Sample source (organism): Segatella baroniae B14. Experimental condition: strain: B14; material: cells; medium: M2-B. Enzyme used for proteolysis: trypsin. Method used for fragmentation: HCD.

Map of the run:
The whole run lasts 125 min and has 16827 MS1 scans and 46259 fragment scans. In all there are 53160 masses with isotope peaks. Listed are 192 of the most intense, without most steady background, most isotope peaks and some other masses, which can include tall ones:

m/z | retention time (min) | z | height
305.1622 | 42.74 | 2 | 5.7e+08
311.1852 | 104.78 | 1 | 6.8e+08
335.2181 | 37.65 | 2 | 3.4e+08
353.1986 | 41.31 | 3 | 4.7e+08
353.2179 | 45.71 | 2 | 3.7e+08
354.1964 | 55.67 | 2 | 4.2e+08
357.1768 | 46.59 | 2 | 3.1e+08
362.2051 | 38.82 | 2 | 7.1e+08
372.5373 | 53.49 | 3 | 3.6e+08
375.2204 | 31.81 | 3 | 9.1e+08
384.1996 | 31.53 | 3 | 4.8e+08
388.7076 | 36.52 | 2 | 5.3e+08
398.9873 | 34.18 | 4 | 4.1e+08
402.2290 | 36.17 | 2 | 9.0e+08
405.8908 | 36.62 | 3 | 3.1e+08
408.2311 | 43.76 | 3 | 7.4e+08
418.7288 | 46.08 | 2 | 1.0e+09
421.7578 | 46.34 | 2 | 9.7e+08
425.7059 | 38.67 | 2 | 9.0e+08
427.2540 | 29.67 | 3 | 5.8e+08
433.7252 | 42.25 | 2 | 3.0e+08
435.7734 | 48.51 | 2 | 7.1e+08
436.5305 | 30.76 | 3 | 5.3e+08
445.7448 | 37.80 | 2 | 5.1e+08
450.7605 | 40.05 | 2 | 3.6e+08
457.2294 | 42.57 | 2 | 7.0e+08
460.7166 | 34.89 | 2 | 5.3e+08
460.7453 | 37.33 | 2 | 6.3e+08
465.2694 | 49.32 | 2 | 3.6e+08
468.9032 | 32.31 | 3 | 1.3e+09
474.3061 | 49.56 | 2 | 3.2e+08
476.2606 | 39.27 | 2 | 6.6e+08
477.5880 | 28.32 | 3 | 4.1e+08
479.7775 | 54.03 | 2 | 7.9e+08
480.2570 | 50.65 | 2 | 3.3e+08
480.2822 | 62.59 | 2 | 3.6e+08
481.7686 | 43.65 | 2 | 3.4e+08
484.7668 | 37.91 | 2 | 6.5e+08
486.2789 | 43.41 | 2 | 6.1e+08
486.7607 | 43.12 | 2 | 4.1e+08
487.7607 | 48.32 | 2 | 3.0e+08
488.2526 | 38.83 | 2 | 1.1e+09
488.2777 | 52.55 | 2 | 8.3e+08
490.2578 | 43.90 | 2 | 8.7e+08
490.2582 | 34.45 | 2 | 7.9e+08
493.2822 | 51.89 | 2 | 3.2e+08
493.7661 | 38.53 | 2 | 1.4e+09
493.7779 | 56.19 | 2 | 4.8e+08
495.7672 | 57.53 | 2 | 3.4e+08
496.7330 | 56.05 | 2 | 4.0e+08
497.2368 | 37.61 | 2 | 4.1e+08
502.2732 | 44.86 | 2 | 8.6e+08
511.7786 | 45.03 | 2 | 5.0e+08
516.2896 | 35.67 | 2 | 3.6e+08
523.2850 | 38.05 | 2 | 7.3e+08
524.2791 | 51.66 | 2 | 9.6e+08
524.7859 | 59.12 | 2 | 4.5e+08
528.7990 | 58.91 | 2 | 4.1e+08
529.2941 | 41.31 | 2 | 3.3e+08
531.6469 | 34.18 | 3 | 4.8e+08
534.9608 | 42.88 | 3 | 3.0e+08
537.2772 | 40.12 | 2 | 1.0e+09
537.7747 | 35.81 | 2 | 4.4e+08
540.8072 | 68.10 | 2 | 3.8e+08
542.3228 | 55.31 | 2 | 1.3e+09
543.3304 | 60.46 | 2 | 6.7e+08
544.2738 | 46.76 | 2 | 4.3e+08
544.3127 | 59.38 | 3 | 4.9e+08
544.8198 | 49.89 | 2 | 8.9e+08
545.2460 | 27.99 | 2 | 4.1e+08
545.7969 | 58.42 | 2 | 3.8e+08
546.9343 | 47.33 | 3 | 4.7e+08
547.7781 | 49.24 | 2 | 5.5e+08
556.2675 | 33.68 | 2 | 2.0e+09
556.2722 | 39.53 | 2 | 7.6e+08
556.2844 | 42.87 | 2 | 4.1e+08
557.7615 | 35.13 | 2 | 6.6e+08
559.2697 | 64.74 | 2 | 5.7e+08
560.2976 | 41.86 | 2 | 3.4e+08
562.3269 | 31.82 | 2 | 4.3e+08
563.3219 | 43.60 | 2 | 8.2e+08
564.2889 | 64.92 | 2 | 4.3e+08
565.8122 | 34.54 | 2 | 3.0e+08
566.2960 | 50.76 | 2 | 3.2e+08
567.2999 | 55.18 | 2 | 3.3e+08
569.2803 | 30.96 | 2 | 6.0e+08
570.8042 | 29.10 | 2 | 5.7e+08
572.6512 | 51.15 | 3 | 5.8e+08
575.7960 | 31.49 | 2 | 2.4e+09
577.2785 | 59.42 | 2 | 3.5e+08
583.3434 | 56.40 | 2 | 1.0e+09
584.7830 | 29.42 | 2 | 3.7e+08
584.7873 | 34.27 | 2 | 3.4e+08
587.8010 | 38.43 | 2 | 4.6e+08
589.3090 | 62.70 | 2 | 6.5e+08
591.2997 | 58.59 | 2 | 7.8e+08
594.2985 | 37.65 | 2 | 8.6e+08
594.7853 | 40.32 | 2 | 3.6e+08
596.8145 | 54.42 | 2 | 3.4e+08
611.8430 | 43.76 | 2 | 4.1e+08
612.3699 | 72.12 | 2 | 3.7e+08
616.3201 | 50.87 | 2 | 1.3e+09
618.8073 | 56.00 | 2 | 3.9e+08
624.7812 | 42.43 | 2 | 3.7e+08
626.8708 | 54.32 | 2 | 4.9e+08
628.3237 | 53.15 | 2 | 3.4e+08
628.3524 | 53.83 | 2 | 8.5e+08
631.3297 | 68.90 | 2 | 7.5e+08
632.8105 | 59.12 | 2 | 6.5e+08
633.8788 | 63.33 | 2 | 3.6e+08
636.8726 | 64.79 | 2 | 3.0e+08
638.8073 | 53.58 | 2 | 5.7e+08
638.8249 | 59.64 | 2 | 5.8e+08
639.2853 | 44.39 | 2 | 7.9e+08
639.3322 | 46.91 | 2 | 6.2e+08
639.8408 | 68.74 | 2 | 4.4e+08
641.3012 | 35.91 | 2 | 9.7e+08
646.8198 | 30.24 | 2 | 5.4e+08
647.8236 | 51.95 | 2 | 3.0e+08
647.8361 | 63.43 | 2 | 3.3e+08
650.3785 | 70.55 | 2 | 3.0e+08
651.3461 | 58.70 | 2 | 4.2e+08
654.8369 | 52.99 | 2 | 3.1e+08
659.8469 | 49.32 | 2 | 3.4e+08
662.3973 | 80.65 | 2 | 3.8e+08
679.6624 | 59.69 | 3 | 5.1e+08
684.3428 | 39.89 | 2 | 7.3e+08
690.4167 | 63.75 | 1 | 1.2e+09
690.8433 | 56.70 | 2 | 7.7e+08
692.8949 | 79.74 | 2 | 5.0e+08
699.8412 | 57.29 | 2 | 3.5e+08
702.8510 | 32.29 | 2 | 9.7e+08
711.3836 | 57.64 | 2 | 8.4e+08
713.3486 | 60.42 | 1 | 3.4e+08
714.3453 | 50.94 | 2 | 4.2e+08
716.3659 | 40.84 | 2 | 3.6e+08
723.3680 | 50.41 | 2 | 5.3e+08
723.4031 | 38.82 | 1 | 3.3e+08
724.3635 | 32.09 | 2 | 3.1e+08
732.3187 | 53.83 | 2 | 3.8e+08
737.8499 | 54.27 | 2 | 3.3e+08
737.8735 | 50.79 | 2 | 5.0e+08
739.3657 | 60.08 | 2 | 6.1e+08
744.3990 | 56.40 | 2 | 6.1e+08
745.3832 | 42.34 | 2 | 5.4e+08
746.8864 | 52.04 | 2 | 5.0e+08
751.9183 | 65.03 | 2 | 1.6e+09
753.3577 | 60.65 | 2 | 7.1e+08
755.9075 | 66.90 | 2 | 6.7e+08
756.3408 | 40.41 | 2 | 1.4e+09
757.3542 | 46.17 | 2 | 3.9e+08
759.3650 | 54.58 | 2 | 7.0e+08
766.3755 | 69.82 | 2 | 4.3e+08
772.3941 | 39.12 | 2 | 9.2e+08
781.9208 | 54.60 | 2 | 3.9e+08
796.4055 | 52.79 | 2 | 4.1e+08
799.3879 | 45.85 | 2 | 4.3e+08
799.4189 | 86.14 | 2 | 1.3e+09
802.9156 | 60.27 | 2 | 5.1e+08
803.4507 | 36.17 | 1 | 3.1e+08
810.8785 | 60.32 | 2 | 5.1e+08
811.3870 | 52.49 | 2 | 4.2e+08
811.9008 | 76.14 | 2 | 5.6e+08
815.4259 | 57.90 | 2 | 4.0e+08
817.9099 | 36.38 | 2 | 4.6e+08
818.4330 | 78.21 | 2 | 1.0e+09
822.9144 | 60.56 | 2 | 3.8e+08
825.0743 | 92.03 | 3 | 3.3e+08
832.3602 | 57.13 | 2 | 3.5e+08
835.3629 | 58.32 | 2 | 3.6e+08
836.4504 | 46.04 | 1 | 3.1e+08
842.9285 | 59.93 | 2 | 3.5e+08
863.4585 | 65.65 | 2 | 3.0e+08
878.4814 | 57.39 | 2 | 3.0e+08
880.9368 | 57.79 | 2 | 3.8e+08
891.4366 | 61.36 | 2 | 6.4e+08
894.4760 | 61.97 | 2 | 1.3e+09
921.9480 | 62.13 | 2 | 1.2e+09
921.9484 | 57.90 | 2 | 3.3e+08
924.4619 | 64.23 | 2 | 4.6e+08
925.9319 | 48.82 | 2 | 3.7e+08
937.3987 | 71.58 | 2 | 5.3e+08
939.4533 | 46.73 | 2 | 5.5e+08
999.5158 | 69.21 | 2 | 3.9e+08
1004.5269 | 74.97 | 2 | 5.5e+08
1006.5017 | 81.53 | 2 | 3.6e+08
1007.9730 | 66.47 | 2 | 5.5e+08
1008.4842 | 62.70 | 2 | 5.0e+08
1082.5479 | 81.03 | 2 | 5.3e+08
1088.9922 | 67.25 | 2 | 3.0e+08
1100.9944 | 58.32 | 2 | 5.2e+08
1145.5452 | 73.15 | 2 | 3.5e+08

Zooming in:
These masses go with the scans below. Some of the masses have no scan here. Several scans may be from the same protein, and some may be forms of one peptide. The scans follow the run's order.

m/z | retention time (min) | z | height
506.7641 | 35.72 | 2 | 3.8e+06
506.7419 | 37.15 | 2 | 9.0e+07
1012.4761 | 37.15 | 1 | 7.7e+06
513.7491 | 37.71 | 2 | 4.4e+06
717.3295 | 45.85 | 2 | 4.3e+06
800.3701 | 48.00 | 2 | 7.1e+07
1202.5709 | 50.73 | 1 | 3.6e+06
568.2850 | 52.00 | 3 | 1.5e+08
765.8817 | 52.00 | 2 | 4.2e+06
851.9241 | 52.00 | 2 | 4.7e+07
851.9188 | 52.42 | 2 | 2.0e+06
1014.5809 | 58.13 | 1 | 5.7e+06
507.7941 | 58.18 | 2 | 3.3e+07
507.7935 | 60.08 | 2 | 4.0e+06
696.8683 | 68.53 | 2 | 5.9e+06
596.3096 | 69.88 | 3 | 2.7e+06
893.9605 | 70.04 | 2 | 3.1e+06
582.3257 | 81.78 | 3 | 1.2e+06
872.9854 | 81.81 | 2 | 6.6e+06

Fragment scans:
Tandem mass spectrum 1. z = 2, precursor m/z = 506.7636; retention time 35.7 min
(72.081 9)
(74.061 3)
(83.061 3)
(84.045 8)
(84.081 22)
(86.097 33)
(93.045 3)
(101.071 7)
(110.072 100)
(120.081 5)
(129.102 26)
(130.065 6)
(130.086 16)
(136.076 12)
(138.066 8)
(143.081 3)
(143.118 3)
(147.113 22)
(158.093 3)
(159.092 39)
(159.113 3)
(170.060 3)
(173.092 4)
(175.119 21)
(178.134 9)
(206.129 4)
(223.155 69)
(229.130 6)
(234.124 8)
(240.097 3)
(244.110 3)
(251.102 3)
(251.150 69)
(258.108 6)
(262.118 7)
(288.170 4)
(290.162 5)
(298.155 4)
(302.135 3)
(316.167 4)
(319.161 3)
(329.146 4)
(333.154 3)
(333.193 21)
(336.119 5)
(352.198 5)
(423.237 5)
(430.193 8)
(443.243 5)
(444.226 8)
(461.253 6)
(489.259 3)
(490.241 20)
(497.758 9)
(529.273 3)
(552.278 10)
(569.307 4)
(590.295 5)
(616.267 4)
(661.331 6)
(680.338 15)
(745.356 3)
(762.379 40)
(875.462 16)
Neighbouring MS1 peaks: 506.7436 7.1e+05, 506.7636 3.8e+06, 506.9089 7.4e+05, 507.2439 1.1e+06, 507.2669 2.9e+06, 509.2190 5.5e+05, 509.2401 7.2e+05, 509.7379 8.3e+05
Likeliest peptide: HLTAEQWK (confidence 99%)
Source protein: Triosephosphate isomerase (tpiA_2, D8DVS6, Segatella baroniae)
Fragment assignments:
74.06	imm T
84.05	imm E-H2O
84.08	imm K-NH3
86.10	imm L/I
101.07	imm Q
110.07	imm H
129.10	y1-H2O
130.09	y1-NH3
147.11	y1
159.09	imm W
173.09	int(TA)
223.16	a2
240.10	int(EQ-H2O)
251.15	b2
258.11	int(EQ)
302.14	int(TAE)
316.17	y2-NH3
329.15	int(AEQ)
333.19	y2
352.20	b3
423.24	b4
430.19	int(TAEQ)
443.24	y3-H2O
444.23	y3-NH3
461.25	y3
497.76	parent-H2O 2+
552.28	b5
590.30	y4
661.33	y5
680.34	b6
745.36	y6-NH3
762.38	y6
875.46	y7

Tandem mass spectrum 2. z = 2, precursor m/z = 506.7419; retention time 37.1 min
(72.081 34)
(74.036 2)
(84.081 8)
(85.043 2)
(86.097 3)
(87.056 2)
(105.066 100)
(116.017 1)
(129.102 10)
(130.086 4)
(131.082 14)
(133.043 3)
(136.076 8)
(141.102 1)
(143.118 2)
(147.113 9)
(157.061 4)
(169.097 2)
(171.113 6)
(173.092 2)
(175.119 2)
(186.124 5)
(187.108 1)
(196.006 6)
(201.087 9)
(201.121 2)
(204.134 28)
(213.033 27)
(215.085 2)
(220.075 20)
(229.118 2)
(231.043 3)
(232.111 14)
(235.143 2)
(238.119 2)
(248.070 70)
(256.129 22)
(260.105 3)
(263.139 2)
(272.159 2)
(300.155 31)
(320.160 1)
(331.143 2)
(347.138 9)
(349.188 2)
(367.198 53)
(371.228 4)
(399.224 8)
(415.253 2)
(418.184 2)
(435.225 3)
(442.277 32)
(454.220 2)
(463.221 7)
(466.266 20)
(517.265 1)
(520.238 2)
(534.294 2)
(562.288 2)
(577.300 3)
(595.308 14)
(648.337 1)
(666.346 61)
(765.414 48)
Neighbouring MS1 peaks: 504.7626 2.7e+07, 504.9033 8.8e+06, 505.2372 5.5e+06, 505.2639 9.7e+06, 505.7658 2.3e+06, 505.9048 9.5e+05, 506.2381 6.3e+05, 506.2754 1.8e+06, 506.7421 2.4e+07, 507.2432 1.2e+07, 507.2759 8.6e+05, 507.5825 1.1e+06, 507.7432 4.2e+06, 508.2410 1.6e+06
Likeliest peptide: SC(cam)VAEVYGK (confidence 99%)
Source protein: Triosephosphate isomerase (tpiA_2, D8DVS6, Segatella baroniae)
Fragment assignments:
72.08	imm V
84.08	imm K-NH3
129.10	y1-H2O
130.09	y1-NH3
133.04	imm C(cam)
136.08	imm Y
143.12	int(VA-CO)
147.11	y1
171.11	int(VA)
173.09	int(AE-CO)
186.12	y2-H2O
187.11	y2-NH3
201.09	int(AE)
204.13	y2
220.08	a2
229.12	int(EV)
232.11	int(C(cam)V-CO)
235.14	int(VY-CO)
248.07	b2
260.11	int(C(cam)V)
263.14	int(VY)
300.16	int(VAE)
320.16	int(VYG)
331.14	int(C(cam)VA)
347.14	b3
349.19	y3-H2O
367.20	y3
399.22	int(VAEV)
454.22	y8-H2O 2+
463.22	y8 2+
466.27	y4
577.30	y5-H2O
595.31	y5
648.34	y6-H2O
666.35	y6
765.41	y7

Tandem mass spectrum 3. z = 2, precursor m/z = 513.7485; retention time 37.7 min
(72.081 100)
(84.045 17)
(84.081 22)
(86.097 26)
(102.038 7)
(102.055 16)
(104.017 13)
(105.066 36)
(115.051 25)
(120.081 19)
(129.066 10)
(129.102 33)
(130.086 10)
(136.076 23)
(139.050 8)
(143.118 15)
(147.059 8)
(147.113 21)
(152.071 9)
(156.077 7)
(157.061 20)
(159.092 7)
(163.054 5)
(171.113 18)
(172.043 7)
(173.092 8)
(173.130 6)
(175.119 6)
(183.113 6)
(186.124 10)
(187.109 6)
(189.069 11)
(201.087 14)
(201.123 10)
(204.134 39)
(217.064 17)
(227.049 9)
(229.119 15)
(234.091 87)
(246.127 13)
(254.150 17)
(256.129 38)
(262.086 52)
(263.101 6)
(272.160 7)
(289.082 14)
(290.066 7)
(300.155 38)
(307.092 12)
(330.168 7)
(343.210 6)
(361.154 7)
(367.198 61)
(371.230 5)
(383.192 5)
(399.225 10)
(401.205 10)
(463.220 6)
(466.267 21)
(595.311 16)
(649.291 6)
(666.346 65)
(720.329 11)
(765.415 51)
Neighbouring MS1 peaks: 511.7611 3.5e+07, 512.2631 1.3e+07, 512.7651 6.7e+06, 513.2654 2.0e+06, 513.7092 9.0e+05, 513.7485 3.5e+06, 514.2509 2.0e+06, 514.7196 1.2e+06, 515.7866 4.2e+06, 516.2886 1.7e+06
Against scan 2, this peptide measures about 14.01 Da heavier. The peaks in common include that scan's y1, y2, y3, y4, y5, y6 and y7. Moved by the same mass: that scan's b2 to 262.09, b3 to 361.15.
Likeliest peptide: SC(pam)VAEVYGK (confidence 75%)
Source protein: Triosephosphate isomerase (tpiA_2, D8DVS6, Segatella baroniae), if the peptide is right
Fragment assignments:
72.08	imm V
84.05	imm E-H2O
84.08	imm K-NH3
102.06	imm E
129.10	y1-H2O
130.09	y1-NH3
136.08	imm Y
143.12	int(VA-CO)
147.11	y1
171.11	int(VA)
173.09	int(AE-CO)
186.12	y2-H2O
187.11	y2-NH3
201.09	int(AE)
201.12	int(EV-CO)
204.13	y2
229.12	int(EV)
234.09	a2
262.09	b2
300.16	int(VAE)
361.15	b3
367.20	y3
399.23	int(VAEV)
463.22	int(AEVY)
466.27	y4
595.31	y5
666.35	y6
765.42	y7

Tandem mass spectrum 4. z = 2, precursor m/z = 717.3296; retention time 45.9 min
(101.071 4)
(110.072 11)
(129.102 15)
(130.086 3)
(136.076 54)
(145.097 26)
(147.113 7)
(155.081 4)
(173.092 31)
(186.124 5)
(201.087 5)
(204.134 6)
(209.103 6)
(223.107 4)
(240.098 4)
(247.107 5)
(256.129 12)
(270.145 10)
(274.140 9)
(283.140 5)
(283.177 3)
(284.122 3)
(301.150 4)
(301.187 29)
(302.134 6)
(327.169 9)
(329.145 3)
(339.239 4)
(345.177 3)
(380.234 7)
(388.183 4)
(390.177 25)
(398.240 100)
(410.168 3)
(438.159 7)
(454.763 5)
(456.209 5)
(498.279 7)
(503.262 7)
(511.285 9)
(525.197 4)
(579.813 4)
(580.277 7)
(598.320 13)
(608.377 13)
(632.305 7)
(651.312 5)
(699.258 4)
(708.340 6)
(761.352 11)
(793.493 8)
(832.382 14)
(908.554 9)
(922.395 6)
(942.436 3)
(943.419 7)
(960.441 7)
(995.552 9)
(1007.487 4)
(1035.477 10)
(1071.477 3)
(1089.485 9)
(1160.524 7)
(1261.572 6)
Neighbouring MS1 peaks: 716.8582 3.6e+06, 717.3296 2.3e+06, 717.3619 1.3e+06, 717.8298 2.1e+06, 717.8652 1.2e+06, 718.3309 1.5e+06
Likeliest peptide: TATAEQAEEIHAY (confidence 99%)
Source protein: Triosephosphate isomerase (tpiA_2, D8DVS6, Segatella baroniae)
Fragment assignments:
101.07	imm Q
110.07	imm H
136.08	imm Y
145.10	a2
155.08	b2-H2O
173.09	b2
201.09	int(AE)
209.10	int(HA)
256.13	b3-H2O
274.14	b3
284.12	int(TAE-H2O)
302.13	int(TAE)
327.17	b4-H2O
329.15	int(AEQ)
345.18	b4
390.18	y3
456.21	b5-H2O
503.26	y4
632.31	y5
761.35	y6
832.38	y7
942.44	y8-H2O
943.42	y8-NH3
960.44	y8
1071.48	y9-H2O
1089.49	y9
1160.52	y10
1261.57	y11

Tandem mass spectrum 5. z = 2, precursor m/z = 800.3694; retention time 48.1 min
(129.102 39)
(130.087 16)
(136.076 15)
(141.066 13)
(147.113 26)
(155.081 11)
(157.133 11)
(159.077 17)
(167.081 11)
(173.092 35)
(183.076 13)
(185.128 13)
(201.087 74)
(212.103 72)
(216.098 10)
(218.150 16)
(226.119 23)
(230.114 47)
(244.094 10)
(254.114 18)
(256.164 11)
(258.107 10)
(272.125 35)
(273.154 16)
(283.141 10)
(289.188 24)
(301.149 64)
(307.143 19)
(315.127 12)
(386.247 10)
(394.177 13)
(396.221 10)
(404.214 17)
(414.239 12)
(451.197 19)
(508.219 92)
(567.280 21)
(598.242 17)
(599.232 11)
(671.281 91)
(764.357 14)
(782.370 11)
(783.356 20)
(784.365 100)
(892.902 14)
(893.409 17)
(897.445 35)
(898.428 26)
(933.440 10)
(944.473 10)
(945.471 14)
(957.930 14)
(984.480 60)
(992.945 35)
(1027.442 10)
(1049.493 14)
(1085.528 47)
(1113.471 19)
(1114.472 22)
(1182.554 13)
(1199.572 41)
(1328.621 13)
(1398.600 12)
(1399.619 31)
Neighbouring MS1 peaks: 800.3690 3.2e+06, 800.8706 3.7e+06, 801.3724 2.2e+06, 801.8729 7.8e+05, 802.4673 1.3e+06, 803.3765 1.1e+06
Likeliest peptide: EAAENTSILYGGSC(cam)K (confidence 99%)
Source protein: Triosephosphate isomerase (tpiA_2, D8DVS6, Segatella baroniae)
Fragment assignments:
129.10	y1-H2O
130.09	y1-NH3
136.08	imm Y
147.11	y1
173.09	a2
183.08	b2-H2O
201.09	b2
216.10	int(NT)
244.09	int(EN)
254.11	b3-H2O
272.13	b3
307.14	y2
315.13	int(AEN)
394.18	y3
451.20	y4
508.22	y5
598.24	b6-H2O
599.23	b6-NH3
671.28	y6
784.37	y7
897.45	y8
984.48	y9
1085.53	y10
1182.55	y11-NH3
1199.57	y11
1328.62	y12

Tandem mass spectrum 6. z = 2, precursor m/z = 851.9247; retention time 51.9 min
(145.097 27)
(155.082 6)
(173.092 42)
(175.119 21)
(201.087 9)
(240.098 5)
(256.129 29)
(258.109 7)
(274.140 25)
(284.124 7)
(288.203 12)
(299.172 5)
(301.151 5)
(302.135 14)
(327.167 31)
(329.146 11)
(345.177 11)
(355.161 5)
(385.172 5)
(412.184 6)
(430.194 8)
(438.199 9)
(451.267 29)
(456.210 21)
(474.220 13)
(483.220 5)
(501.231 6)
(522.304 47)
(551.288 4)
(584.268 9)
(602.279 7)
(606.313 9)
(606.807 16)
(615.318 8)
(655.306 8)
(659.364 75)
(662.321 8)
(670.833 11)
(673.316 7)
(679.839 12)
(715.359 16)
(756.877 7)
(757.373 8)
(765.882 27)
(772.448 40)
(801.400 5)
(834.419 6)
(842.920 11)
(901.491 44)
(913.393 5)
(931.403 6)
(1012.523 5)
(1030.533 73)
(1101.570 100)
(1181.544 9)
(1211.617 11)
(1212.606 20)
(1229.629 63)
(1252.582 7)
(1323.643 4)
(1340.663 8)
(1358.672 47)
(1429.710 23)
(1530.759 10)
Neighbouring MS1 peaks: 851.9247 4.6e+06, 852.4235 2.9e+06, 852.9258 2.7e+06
Relative to scan 4, the neutral mass is about 269.19 Da heavier. Shared peaks include scan 4's b2, b3 and b4. Shifted by that mass: scan 4's y3 to 659.36 (y5 here), y4 to 772.45 (y6 here), y5 to 901.49 (y7 here), y6 to 1030.53 (y8 here), y7 to 1101.57 (y9 here).
Likeliest peptide: TATAEQAEEIHAYIR (confidence 99%)
Source protein: Triosephosphate isomerase (tpiA_2, D8DVS6, Segatella baroniae)
Fragment assignments:
145.10	a2
155.08	b2-H2O
173.09	b2
175.12	y1
201.09	int(AE)
240.10	int(EQ-H2O)
256.13	b3-H2O
258.11	int(EQ)
274.14	b3
284.12	int(TAE-H2O)
288.20	y2
302.14	int(TAE)
327.17	b4-H2O
329.15	int(AEQ)
345.18	b4
430.19	int(TAEQ)
451.27	y3
456.21	b5-H2O
474.22	b5
522.30	y4
551.29	y9 2+
584.27	b6-H2O
602.28	b6
606.31	y10-H2O 2+
606.81	y10-NH3 2+
615.32	y10 2+
655.31	b7-H2O
659.36	y5
670.83	y11-H2O 2+
673.32	b7
679.84	y11 2+
715.36	y12 2+
756.88	y13-H2O 2+
757.37	y13-NH3 2+
765.88	y13 2+
772.45	y6
801.40	y14 2+
842.92	parent-H2O 2+
901.49	y7
913.39	b9-H2O
931.40	b9
1012.52	y8-H2O
1030.53	y8
1101.57	y9
1181.54	b11
1211.62	y10-H2O
1212.61	y10-NH3
1229.63	y10
1252.58	b12
1340.66	y11-H2O
1358.67	y11
1429.71	y12
1530.76	y13

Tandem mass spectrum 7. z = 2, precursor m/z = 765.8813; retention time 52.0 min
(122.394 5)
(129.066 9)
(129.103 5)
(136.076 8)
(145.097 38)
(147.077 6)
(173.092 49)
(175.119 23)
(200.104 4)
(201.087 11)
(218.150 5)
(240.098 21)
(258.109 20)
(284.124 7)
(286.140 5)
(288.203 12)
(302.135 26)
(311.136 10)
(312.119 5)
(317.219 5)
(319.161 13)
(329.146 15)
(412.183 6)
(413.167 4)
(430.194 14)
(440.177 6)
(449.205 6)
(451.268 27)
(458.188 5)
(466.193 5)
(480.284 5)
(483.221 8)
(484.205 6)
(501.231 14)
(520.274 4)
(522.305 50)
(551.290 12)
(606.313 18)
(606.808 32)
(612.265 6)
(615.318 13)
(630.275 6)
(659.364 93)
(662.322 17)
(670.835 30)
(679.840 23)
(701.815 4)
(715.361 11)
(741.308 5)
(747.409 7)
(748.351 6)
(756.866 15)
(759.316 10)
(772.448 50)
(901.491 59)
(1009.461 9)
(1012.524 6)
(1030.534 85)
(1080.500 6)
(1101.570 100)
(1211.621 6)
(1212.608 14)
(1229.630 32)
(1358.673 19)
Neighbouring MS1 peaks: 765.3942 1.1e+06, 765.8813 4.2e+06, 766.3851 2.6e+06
Relative to scan 6, this peptide measures about 172.09 Da lighter. The two peak together, so the shorter may have broken off the longer in the ion source. Recurring here: that scan's y8, y9, y9 2+, y10, y10 2+, y11, y11 2+ and y12 2+. Shifted by that mass: scan 6's b5 to 302.14 (b3 here), b6 to 430.19 (b4 here), b7 to 501.23 (b5 here), b9 to 759.32 (b7 here), b11 to 1009.46 (b9 here).
Likeliest peptide: TAEQAEEIHAYIR (confidence 99%)
Source protein: Triosephosphate isomerase (tpiA_2, D8DVS6, Segatella baroniae)
Fragment assignments:
136.08	imm Y
145.10	a2
173.09	b2
175.12	y1
200.10	int(QA)
201.09	int(AE)
240.10	int(EQ-H2O)
258.11	int(EQ)
284.12	b3-H2O
288.20	y2
302.14	b3
311.14	int(AEQ-H2O)
329.15	int(AEQ)
412.18	b4-H2O
413.17	b4-NH3
430.19	b4
451.27	y3
458.19	int(EQAE)
483.22	b5-H2O
484.21	b5-NH3
501.23	b5
522.31	y4
551.29	y9 2+
606.31	y10-H2O 2+
606.81	y10-NH3 2+
612.27	b6-H2O
615.32	y10 2+
630.28	b6
659.36	y5
670.84	y11-H2O 2+
679.84	y11 2+
715.36	y12 2+
741.31	b7-H2O
759.32	b7
772.45	y6
901.49	y7
1009.46	b9
1012.52	y8-H2O
1030.53	y8
1080.50	b10
1101.57	y9
1211.62	y10-H2O
1212.61	y10-NH3
1229.63	y10
1358.67	y11

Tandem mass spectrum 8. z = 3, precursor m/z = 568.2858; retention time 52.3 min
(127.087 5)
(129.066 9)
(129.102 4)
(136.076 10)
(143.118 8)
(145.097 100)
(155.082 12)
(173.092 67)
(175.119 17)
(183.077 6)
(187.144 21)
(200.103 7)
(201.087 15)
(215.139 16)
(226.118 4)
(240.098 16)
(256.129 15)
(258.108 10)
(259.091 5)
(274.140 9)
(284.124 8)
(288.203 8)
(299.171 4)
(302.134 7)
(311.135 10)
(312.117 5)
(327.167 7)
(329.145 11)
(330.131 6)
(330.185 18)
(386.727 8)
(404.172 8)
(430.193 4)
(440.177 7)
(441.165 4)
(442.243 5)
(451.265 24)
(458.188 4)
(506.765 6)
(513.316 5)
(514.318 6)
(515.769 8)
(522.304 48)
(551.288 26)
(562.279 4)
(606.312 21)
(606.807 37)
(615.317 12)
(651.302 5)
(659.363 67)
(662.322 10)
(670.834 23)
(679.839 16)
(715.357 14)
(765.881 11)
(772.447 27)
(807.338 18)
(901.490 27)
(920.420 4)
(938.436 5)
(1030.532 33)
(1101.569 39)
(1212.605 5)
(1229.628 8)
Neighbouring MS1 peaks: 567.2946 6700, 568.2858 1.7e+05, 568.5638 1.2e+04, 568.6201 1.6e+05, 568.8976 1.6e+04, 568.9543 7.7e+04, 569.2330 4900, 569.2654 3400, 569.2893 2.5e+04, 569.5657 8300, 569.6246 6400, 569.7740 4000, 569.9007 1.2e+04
The same neutral mass as scan 6, at another charge and at about the same time. Shared peaks include scan 6's y8, y9, y9 2+, y10, y10 2+, y11 2+, y12 2+ and y13 2+.
Likeliest peptide: TATAEQAEEIHAYIR (confidence 99%)
Source protein: Triosephosphate isomerase (tpiA_2, D8DVS6, Segatella baroniae)
Fragment assignments:
136.08	imm Y
145.10	a2
155.08	b2-H2O
173.09	b2
175.12	y1
183.08	int(AE-H2O)
200.10	int(QA)
201.09	int(AE)
240.10	int(EQ-H2O)
256.13	b3-H2O
258.11	int(EQ)
259.09	int(EE)
274.14	b3
284.12	int(TAE-H2O)
288.20	y2
302.13	int(TAE)
311.14	int(AEQ-H2O)
312.12	int(AEE-H2O)
327.17	b4-H2O
329.15	int(AEQ)
330.13	int(AEE)
330.19	y5 2+
386.73	y6 2+
430.19	int(TAEQ)
442.24	y7-H2O 2+
451.27	y3
458.19	int(EQAE)
506.77	y8-H2O 2+
515.77	y8 2+
522.30	y4
551.29	y9 2+
562.28	parent-H2O 3+
606.31	y10-H2O 2+
606.81	y10-NH3 2+
615.32	y10 2+
659.36	y5
670.83	y11-H2O 2+
679.84	y11 2+
715.36	y12 2+
765.88	y13 2+
772.45	y6
901.49	y7
1030.53	y8
1101.57	y9
1212.61	y10-NH3
1229.63	y10

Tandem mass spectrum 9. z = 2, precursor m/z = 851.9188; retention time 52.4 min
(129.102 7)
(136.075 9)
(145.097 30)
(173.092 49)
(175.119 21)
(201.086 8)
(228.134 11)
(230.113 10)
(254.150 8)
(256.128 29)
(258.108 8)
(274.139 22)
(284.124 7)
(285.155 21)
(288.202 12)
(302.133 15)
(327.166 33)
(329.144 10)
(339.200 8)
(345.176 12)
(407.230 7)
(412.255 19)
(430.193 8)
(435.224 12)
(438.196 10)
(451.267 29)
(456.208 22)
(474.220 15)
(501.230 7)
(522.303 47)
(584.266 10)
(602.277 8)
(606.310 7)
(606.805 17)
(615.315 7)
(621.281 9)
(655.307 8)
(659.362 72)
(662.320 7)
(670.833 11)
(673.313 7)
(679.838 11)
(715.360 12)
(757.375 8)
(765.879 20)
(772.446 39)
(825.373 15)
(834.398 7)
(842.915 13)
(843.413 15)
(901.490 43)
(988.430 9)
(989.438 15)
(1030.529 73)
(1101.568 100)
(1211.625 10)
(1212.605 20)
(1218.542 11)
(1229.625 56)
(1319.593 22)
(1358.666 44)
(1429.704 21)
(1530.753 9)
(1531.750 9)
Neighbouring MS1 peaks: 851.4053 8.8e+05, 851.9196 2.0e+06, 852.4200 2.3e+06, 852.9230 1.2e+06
The same precursor as scan 6. The peaks in common include scan 6's y10, y10 2+, y11, y11 2+, y12, y12 2+, y13 and y13 2+.
Likeliest peptide: TATAEQAEEIHAYIR (confidence 99%)
Source protein: Triosephosphate isomerase (tpiA_2, D8DVS6, Segatella baroniae)
Fragment assignments:
136.08	imm Y
145.10	a2
173.09	b2
175.12	y1
201.09	int(AE)
230.11	int(EQ-CO)
256.13	b3-H2O
258.11	int(EQ)
274.14	b3
284.12	int(TAE-H2O)
288.20	y2
302.13	int(TAE)
327.17	b4-H2O
329.14	int(AEQ)
345.18	b4
430.19	int(TAEQ)
451.27	y3
456.21	b5-H2O
474.22	b5
522.30	y4
584.27	b6-H2O
602.28	b6
606.31	y10-H2O 2+
606.81	y10-NH3 2+
615.32	y10 2+
655.31	b7-H2O
659.36	y5
670.83	y11-H2O 2+
673.31	b7
679.84	y11 2+
715.36	y12 2+
765.88	y13 2+
772.45	y6
842.92	parent-H2O 2+
843.41	parent-NH3 2+
901.49	y7
1030.53	y8
1101.57	y9
1211.63	y10-H2O
1212.61	y10-NH3
1229.63	y10
1358.67	y11
1429.70	y12
1530.75	y13
1531.75	y13 13C

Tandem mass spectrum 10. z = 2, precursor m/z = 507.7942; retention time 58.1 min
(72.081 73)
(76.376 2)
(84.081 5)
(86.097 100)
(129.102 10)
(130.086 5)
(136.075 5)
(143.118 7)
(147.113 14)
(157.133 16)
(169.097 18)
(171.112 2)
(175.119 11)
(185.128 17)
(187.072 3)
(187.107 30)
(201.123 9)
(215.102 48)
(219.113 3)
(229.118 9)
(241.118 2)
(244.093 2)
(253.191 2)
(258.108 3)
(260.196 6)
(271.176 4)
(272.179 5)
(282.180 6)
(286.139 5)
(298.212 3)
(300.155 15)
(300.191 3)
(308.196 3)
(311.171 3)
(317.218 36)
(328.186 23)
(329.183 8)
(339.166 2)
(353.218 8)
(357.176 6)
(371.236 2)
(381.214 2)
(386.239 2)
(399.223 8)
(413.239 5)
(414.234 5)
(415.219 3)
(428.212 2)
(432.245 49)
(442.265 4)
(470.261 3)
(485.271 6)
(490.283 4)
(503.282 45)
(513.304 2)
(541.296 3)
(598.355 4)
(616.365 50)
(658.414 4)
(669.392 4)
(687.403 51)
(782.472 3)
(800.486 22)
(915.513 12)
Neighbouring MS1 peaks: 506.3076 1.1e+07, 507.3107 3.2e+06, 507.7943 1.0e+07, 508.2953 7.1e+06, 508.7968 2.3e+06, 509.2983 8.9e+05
Likeliest peptide: VDLALAN(deam)GLK (confidence 99%)
Source protein: Triosephosphate isomerase (tpiA_2, D8DVS6, Segatella baroniae)
Fragment assignments:
72.08	imm V
84.08	imm K-NH3
86.10	imm L/I
129.10	y1-H2O
130.09	y1-NH3
143.12	int(GL-CO)
147.11	y1
157.13	int(LA-CO)
171.11	int(GL)
185.13	int(LA)
187.07	int(AN(deam))
187.11	a2
201.12	int(DL-CO)
215.10	b2
229.12	int(DL)
244.09	int(AN(deam)G)
260.20	y2
286.14	int(N(deam)GL)
298.21	int(LAL)
300.16	int(DLA)
300.19	a3
317.22	y3
328.19	b3
357.18	int(LAN(deam)G)
381.21	b4-H2O
399.22	b4
413.24	int(DLAL)
414.23	y4-H2O
415.22	y4-NH3
432.25	y4
503.28	y5
616.37	y6
687.40	y7
800.49	y8
915.51	y9

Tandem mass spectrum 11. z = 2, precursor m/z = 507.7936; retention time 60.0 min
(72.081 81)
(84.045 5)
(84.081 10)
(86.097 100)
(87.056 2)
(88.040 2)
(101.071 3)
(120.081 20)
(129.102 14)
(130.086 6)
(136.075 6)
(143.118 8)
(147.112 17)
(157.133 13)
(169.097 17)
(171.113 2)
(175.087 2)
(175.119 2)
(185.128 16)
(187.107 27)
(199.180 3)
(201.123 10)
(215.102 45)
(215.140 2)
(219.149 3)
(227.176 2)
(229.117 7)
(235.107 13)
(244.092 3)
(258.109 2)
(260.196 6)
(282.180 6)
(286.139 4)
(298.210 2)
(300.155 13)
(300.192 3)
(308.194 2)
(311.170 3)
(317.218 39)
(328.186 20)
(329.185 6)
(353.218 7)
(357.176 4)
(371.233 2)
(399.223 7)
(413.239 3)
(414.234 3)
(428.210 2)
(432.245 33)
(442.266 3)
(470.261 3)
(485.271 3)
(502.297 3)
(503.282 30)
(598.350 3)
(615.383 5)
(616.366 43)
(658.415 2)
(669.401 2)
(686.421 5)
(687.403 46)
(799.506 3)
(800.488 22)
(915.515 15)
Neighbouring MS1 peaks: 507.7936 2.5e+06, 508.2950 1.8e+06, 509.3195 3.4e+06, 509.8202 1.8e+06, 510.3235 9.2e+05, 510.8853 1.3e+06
Same precursor as scan 10, but 2 min later. Shared peaks include that scan's y2, y3, y4, y5, y6, y7, y8 and y9.
Likeliest peptide: VDLALAN(deam)GLK (confidence 99%)
Source protein: Triosephosphate isomerase (tpiA_2, D8DVS6, Segatella baroniae)
Fragment assignments:
72.08	imm V
84.08	imm K-NH3
86.10	imm L/I
88.04	imm D
129.10	y1-H2O
130.09	y1-NH3
143.12	int(GL-CO)
147.11	y1
157.13	int(LA-CO)
171.11	int(GL)
185.13	int(LA)
187.11	a2
201.12	int(DL-CO)
215.10	b2
229.12	int(DL)
244.09	int(AN(deam)G)
260.20	y2
286.14	int(N(deam)GL)
298.21	int(LAL)
300.16	int(DLA)
300.19	a3
317.22	y3
328.19	b3
357.18	int(LAN(deam)G)
399.22	b4
413.24	int(DLAL)
414.23	y4-H2O
432.25	y4
503.28	y5
616.37	y6
687.40	y7
800.49	y8
915.52	y9

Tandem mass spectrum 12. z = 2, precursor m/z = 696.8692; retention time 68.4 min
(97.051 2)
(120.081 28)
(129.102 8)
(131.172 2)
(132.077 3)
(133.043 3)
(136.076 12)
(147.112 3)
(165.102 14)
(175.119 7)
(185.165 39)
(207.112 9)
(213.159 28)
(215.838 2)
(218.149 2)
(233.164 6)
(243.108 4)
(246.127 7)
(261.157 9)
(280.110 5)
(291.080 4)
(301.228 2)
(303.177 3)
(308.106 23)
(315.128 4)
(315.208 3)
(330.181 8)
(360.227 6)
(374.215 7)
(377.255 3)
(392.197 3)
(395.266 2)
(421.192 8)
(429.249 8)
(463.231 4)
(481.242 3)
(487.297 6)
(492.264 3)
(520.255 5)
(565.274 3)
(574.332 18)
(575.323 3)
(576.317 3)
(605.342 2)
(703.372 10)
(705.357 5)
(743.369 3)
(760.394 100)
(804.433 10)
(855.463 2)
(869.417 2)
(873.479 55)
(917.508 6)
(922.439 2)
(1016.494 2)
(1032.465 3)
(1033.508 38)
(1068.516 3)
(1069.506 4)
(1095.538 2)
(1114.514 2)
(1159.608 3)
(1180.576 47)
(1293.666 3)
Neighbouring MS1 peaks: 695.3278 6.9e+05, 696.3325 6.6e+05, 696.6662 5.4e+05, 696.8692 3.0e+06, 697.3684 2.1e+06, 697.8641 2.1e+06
Likeliest peptide: VIFC(cam)IGESLAQR (confidence 99%)
Source protein: Triosephosphate isomerase (tpiA_2, D8DVS6, Segatella baroniae)
Fragment assignments:
120.08	imm F
133.04	imm C(cam)
175.12	y1
185.17	a2
213.16	b2
280.11	int(FC(cam)-CO)
303.18	y2
308.11	int(FC(cam))
360.23	b3
374.22	y3
421.19	int(IFC(cam))
487.30	y4
492.26	a4
520.26	b4
574.33	y5
703.37	y6
743.37	y7-NH3
760.39	y7
855.46	y8-H2O
873.48	y8
1016.49	y9-NH3
1033.51	y9
1180.58	y10
1293.67	y11
Likely also present: AYNQLVELAMNK (2+), giving y1 147.11, y2 261.16, y3 392.20, y4 463.23, y5 576.32, y6 705.36, y7 804.43, y8 917.51, y10 1159.61

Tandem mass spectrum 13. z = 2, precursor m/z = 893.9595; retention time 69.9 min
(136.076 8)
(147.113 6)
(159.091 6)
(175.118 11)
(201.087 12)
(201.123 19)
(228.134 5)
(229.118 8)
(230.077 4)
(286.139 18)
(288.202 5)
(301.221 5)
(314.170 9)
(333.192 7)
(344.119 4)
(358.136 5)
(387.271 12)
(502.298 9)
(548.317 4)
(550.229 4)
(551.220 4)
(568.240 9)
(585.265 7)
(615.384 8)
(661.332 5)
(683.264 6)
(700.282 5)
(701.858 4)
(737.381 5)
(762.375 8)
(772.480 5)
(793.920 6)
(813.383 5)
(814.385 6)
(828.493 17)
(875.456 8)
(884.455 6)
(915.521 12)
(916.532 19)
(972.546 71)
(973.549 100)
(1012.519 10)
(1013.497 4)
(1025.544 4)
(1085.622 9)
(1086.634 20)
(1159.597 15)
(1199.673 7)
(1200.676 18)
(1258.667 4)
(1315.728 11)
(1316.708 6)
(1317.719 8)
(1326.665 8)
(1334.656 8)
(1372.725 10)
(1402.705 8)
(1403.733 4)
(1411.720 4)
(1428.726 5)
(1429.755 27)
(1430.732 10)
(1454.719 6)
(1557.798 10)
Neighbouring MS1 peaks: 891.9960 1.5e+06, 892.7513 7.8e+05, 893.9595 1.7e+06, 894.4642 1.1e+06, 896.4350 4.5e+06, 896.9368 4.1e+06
Relative to scan 1, this peptide measures about 774.39 Da heavier. The peaks in common include scan 1's y1, y2, y5, y6 and y7. Shifted by that mass: that scan's b2 to 1025.54 (b10 here), b5 to 1326.67 (b13 here), b6 to 1454.72 (b14 here).
Likeliest peptide: AELAGSVFHLTAEQWK (confidence 99%)
Source protein: Triosephosphate isomerase (tpiA_2, D8DVS6, Segatella baroniae)
Fragment assignments:
147.11	y1
159.09	imm W
201.09	b2
314.17	b3
333.19	y2
661.33	y5
701.86	y12 2+
737.38	y13 2+
762.38	y6
793.92	y14 2+
875.46	y7
1012.52	y8
1025.54	b10
1159.60	y9
1258.67	y10
1326.67	b13
1402.71	y12
1454.72	b14
Likely also present: DIGAGGDNIGSGGVIDVLR (2+), giving y1 175.12, b2 229.12, b3 286.14, y2 288.20, y3 387.27, y4 502.30, y5 615.38, y8 828.49, y9 915.52, y10 972.55, y12 1199.67

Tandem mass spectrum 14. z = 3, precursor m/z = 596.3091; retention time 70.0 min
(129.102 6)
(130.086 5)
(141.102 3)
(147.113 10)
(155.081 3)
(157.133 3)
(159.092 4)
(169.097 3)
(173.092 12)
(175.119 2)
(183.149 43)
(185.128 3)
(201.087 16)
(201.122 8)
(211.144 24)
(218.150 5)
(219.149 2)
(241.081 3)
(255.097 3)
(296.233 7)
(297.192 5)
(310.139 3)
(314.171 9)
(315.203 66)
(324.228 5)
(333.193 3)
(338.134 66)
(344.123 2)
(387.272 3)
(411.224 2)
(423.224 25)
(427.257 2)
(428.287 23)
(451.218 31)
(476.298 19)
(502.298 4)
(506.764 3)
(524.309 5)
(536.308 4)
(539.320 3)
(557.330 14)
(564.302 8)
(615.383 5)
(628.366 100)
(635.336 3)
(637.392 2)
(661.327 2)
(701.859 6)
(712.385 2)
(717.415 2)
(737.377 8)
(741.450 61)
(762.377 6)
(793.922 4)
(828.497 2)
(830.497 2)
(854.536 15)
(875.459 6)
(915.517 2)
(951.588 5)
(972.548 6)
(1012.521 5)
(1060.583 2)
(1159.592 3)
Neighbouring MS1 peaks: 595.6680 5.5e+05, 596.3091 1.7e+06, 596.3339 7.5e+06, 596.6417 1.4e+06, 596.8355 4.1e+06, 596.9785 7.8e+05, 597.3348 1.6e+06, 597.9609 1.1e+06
Same neutral mass as scan 13, at another charge and at about the same time. The peaks in common include scan 13's y5, y6, y7, y8, y9, y12 2+, y13 2+ and y14 2+.
Likeliest peptide: AELAGSVFHLTAEQWK (confidence 90%)
Source protein: Triosephosphate isomerase (tpiA_2, D8DVS6, Segatella baroniae)
Fragment assignments:
129.10	y1-H2O
130.09	y1-NH3
147.11	y1
159.09	imm W
173.09	a2
201.09	b2
314.17	b3
333.19	y2
506.76	y8 2+
661.33	y5
701.86	y12 2+
737.38	y13 2+
762.38	y6
793.92	y14 2+
875.46	y7
1012.52	y8
1159.59	y9

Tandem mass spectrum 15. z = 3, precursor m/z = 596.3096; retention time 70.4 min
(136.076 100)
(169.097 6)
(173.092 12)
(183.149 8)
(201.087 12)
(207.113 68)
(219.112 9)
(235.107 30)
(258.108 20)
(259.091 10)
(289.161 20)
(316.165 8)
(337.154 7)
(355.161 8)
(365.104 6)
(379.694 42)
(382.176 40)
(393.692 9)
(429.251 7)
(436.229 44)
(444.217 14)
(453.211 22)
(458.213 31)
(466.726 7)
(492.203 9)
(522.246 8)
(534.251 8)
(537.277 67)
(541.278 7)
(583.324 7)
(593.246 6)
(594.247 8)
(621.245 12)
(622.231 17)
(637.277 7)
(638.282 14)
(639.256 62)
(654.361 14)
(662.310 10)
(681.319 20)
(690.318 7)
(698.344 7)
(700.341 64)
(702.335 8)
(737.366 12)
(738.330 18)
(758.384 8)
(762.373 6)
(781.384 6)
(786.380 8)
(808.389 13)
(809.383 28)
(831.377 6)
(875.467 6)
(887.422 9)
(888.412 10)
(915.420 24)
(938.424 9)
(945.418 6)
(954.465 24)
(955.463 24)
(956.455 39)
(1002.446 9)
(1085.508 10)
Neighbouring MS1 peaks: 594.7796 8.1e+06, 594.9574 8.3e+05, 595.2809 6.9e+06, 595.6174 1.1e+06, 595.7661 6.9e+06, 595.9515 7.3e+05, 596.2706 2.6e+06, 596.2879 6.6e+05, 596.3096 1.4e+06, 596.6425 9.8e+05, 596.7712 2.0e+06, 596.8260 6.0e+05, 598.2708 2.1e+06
Same precursor as scan 14 and at about the same time. Shared peaks include scan 14's b2, y6, y7 and y13 2+.
Likeliest peptide: AELAGSVFHLTAEQWK (confidence 90%)
Source protein: Triosephosphate isomerase (tpiA_2, D8DVS6, Segatella baroniae)
Fragment assignments:
173.09	a2
201.09	b2
316.17	y2-NH3
444.22	y3-NH3
737.37	y13 2+
762.37	y6
875.47	y7
Likely also present: IPAFPGAEGGGMYTFGGR (3+), giving y3 289.16, b4 429.25, y4 436.23, y5 537.28, b6 583.32, b7 654.36, y6 700.34, y7 831.38, y9 945.42, b11 954.47, y10 1002.45, b12 1085.51

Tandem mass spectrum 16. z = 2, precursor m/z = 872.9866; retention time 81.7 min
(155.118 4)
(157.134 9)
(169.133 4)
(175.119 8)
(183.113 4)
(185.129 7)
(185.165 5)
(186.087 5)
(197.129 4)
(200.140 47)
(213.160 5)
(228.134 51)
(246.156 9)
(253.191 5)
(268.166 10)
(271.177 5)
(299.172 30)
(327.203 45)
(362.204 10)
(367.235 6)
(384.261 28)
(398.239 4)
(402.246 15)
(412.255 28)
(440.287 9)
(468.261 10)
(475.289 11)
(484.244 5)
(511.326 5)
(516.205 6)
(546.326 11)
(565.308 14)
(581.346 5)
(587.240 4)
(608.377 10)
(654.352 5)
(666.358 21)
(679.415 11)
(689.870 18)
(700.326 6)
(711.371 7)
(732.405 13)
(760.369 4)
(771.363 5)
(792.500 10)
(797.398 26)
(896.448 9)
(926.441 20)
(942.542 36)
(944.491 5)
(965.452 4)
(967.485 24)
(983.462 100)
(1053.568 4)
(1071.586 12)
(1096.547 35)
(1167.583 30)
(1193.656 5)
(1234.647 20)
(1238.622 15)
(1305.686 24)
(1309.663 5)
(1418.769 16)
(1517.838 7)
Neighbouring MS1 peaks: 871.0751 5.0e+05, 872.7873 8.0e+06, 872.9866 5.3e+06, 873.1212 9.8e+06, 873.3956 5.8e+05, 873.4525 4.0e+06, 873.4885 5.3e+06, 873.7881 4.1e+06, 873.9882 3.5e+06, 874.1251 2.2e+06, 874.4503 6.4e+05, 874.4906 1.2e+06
Likeliest peptide: NIVIAYEPIWAIGTGK (confidence 99%)
Source protein: Triosephosphate isomerase (tpiA_2, D8DVS6, Segatella baroniae)
Fragment assignments:
200.14	a2
228.13	b2
327.20	b3
362.20	y4
440.29	b4
468.26	int(PIWA)
475.29	y5
511.33	b5
546.33	y6
581.35	int(PIWAI)
732.41	y7
942.54	y9
1053.57	y10-H2O
1071.59	y10
1234.65	y11
1305.69	y12
1418.77	y13
1517.84	y14
Likely also present: ALGGLPVALTNDANAAALGEMTYGVAR (3+), giving y1 175.12, b2 185.13, y2 246.16, b4 299.17, y4 402.25, b5 412.26, y5 565.31, b7 608.38, y6 666.36, b8 679.42, b9 792.50, y7 797.40, y8 926.44, y9 983.46, y10 1096.55, y11 1167.58, b13 1193.66, y12 1238.62, y13 1309.66

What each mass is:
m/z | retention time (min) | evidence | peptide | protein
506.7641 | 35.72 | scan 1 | HLTAEQWK | Triosephosphate isomerase (D8DVS6)
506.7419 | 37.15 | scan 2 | SC(cam)VAEVYGK | Triosephosphate isomerase (D8DVS6)
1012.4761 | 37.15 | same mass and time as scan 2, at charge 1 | SC(cam)VAEVYGK | Triosephosphate isomerase (D8DVS6)
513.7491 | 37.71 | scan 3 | SC(pam)VAEVYGK (uncertain) | Triosephosphate isomerase (D8DVS6), if the peptide is right
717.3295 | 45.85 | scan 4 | TATAEQAEEIHAY | Triosephosphate isomerase (D8DVS6)
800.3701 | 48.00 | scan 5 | EAAENTSILYGGSC(cam)K | Triosephosphate isomerase (D8DVS6)
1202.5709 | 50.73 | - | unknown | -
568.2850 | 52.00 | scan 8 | TATAEQAEEIHAYIR | Triosephosphate isomerase (D8DVS6)
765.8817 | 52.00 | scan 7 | TAEQAEEIHAYIR | Triosephosphate isomerase (D8DVS6)
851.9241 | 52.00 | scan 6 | TATAEQAEEIHAYIR | Triosephosphate isomerase (D8DVS6)
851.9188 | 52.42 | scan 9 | TATAEQAEEIHAYIR | Triosephosphate isomerase (D8DVS6)
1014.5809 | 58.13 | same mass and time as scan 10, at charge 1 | VDLALAN(deam)GLK | Triosephosphate isomerase (D8DVS6)
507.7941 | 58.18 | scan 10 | VDLALAN(deam)GLK | Triosephosphate isomerase (D8DVS6)
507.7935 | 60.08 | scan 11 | VDLALAN(deam)GLK | Triosephosphate isomerase (D8DVS6)
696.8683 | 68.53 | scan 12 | VIFC(cam)IGESLAQR | Triosephosphate isomerase (D8DVS6)
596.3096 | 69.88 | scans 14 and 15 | AELAGSVFHLTAEQWK | Triosephosphate isomerase (D8DVS6)
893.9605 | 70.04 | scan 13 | AELAGSVFHLTAEQWK | Triosephosphate isomerase (D8DVS6)
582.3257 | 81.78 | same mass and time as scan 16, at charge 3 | NIVIAYEPIWAIGTGK | Triosephosphate isomerase (D8DVS6)
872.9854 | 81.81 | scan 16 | NIVIAYEPIWAIGTGK | Triosephosphate isomerase (D8DVS6)

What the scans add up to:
- Scans 1, 2, 4, 5, 6, 7, 8, 9, 10, 11, 12, 13, 14, 15 and 16: 10 peptides of Triosephosphate isomerase (tpiA_2, D8DVS6, Segatella baroniae). These scans cover residues 114-135 and 146-216 of its 252 residues. Scan 3 may belong here too.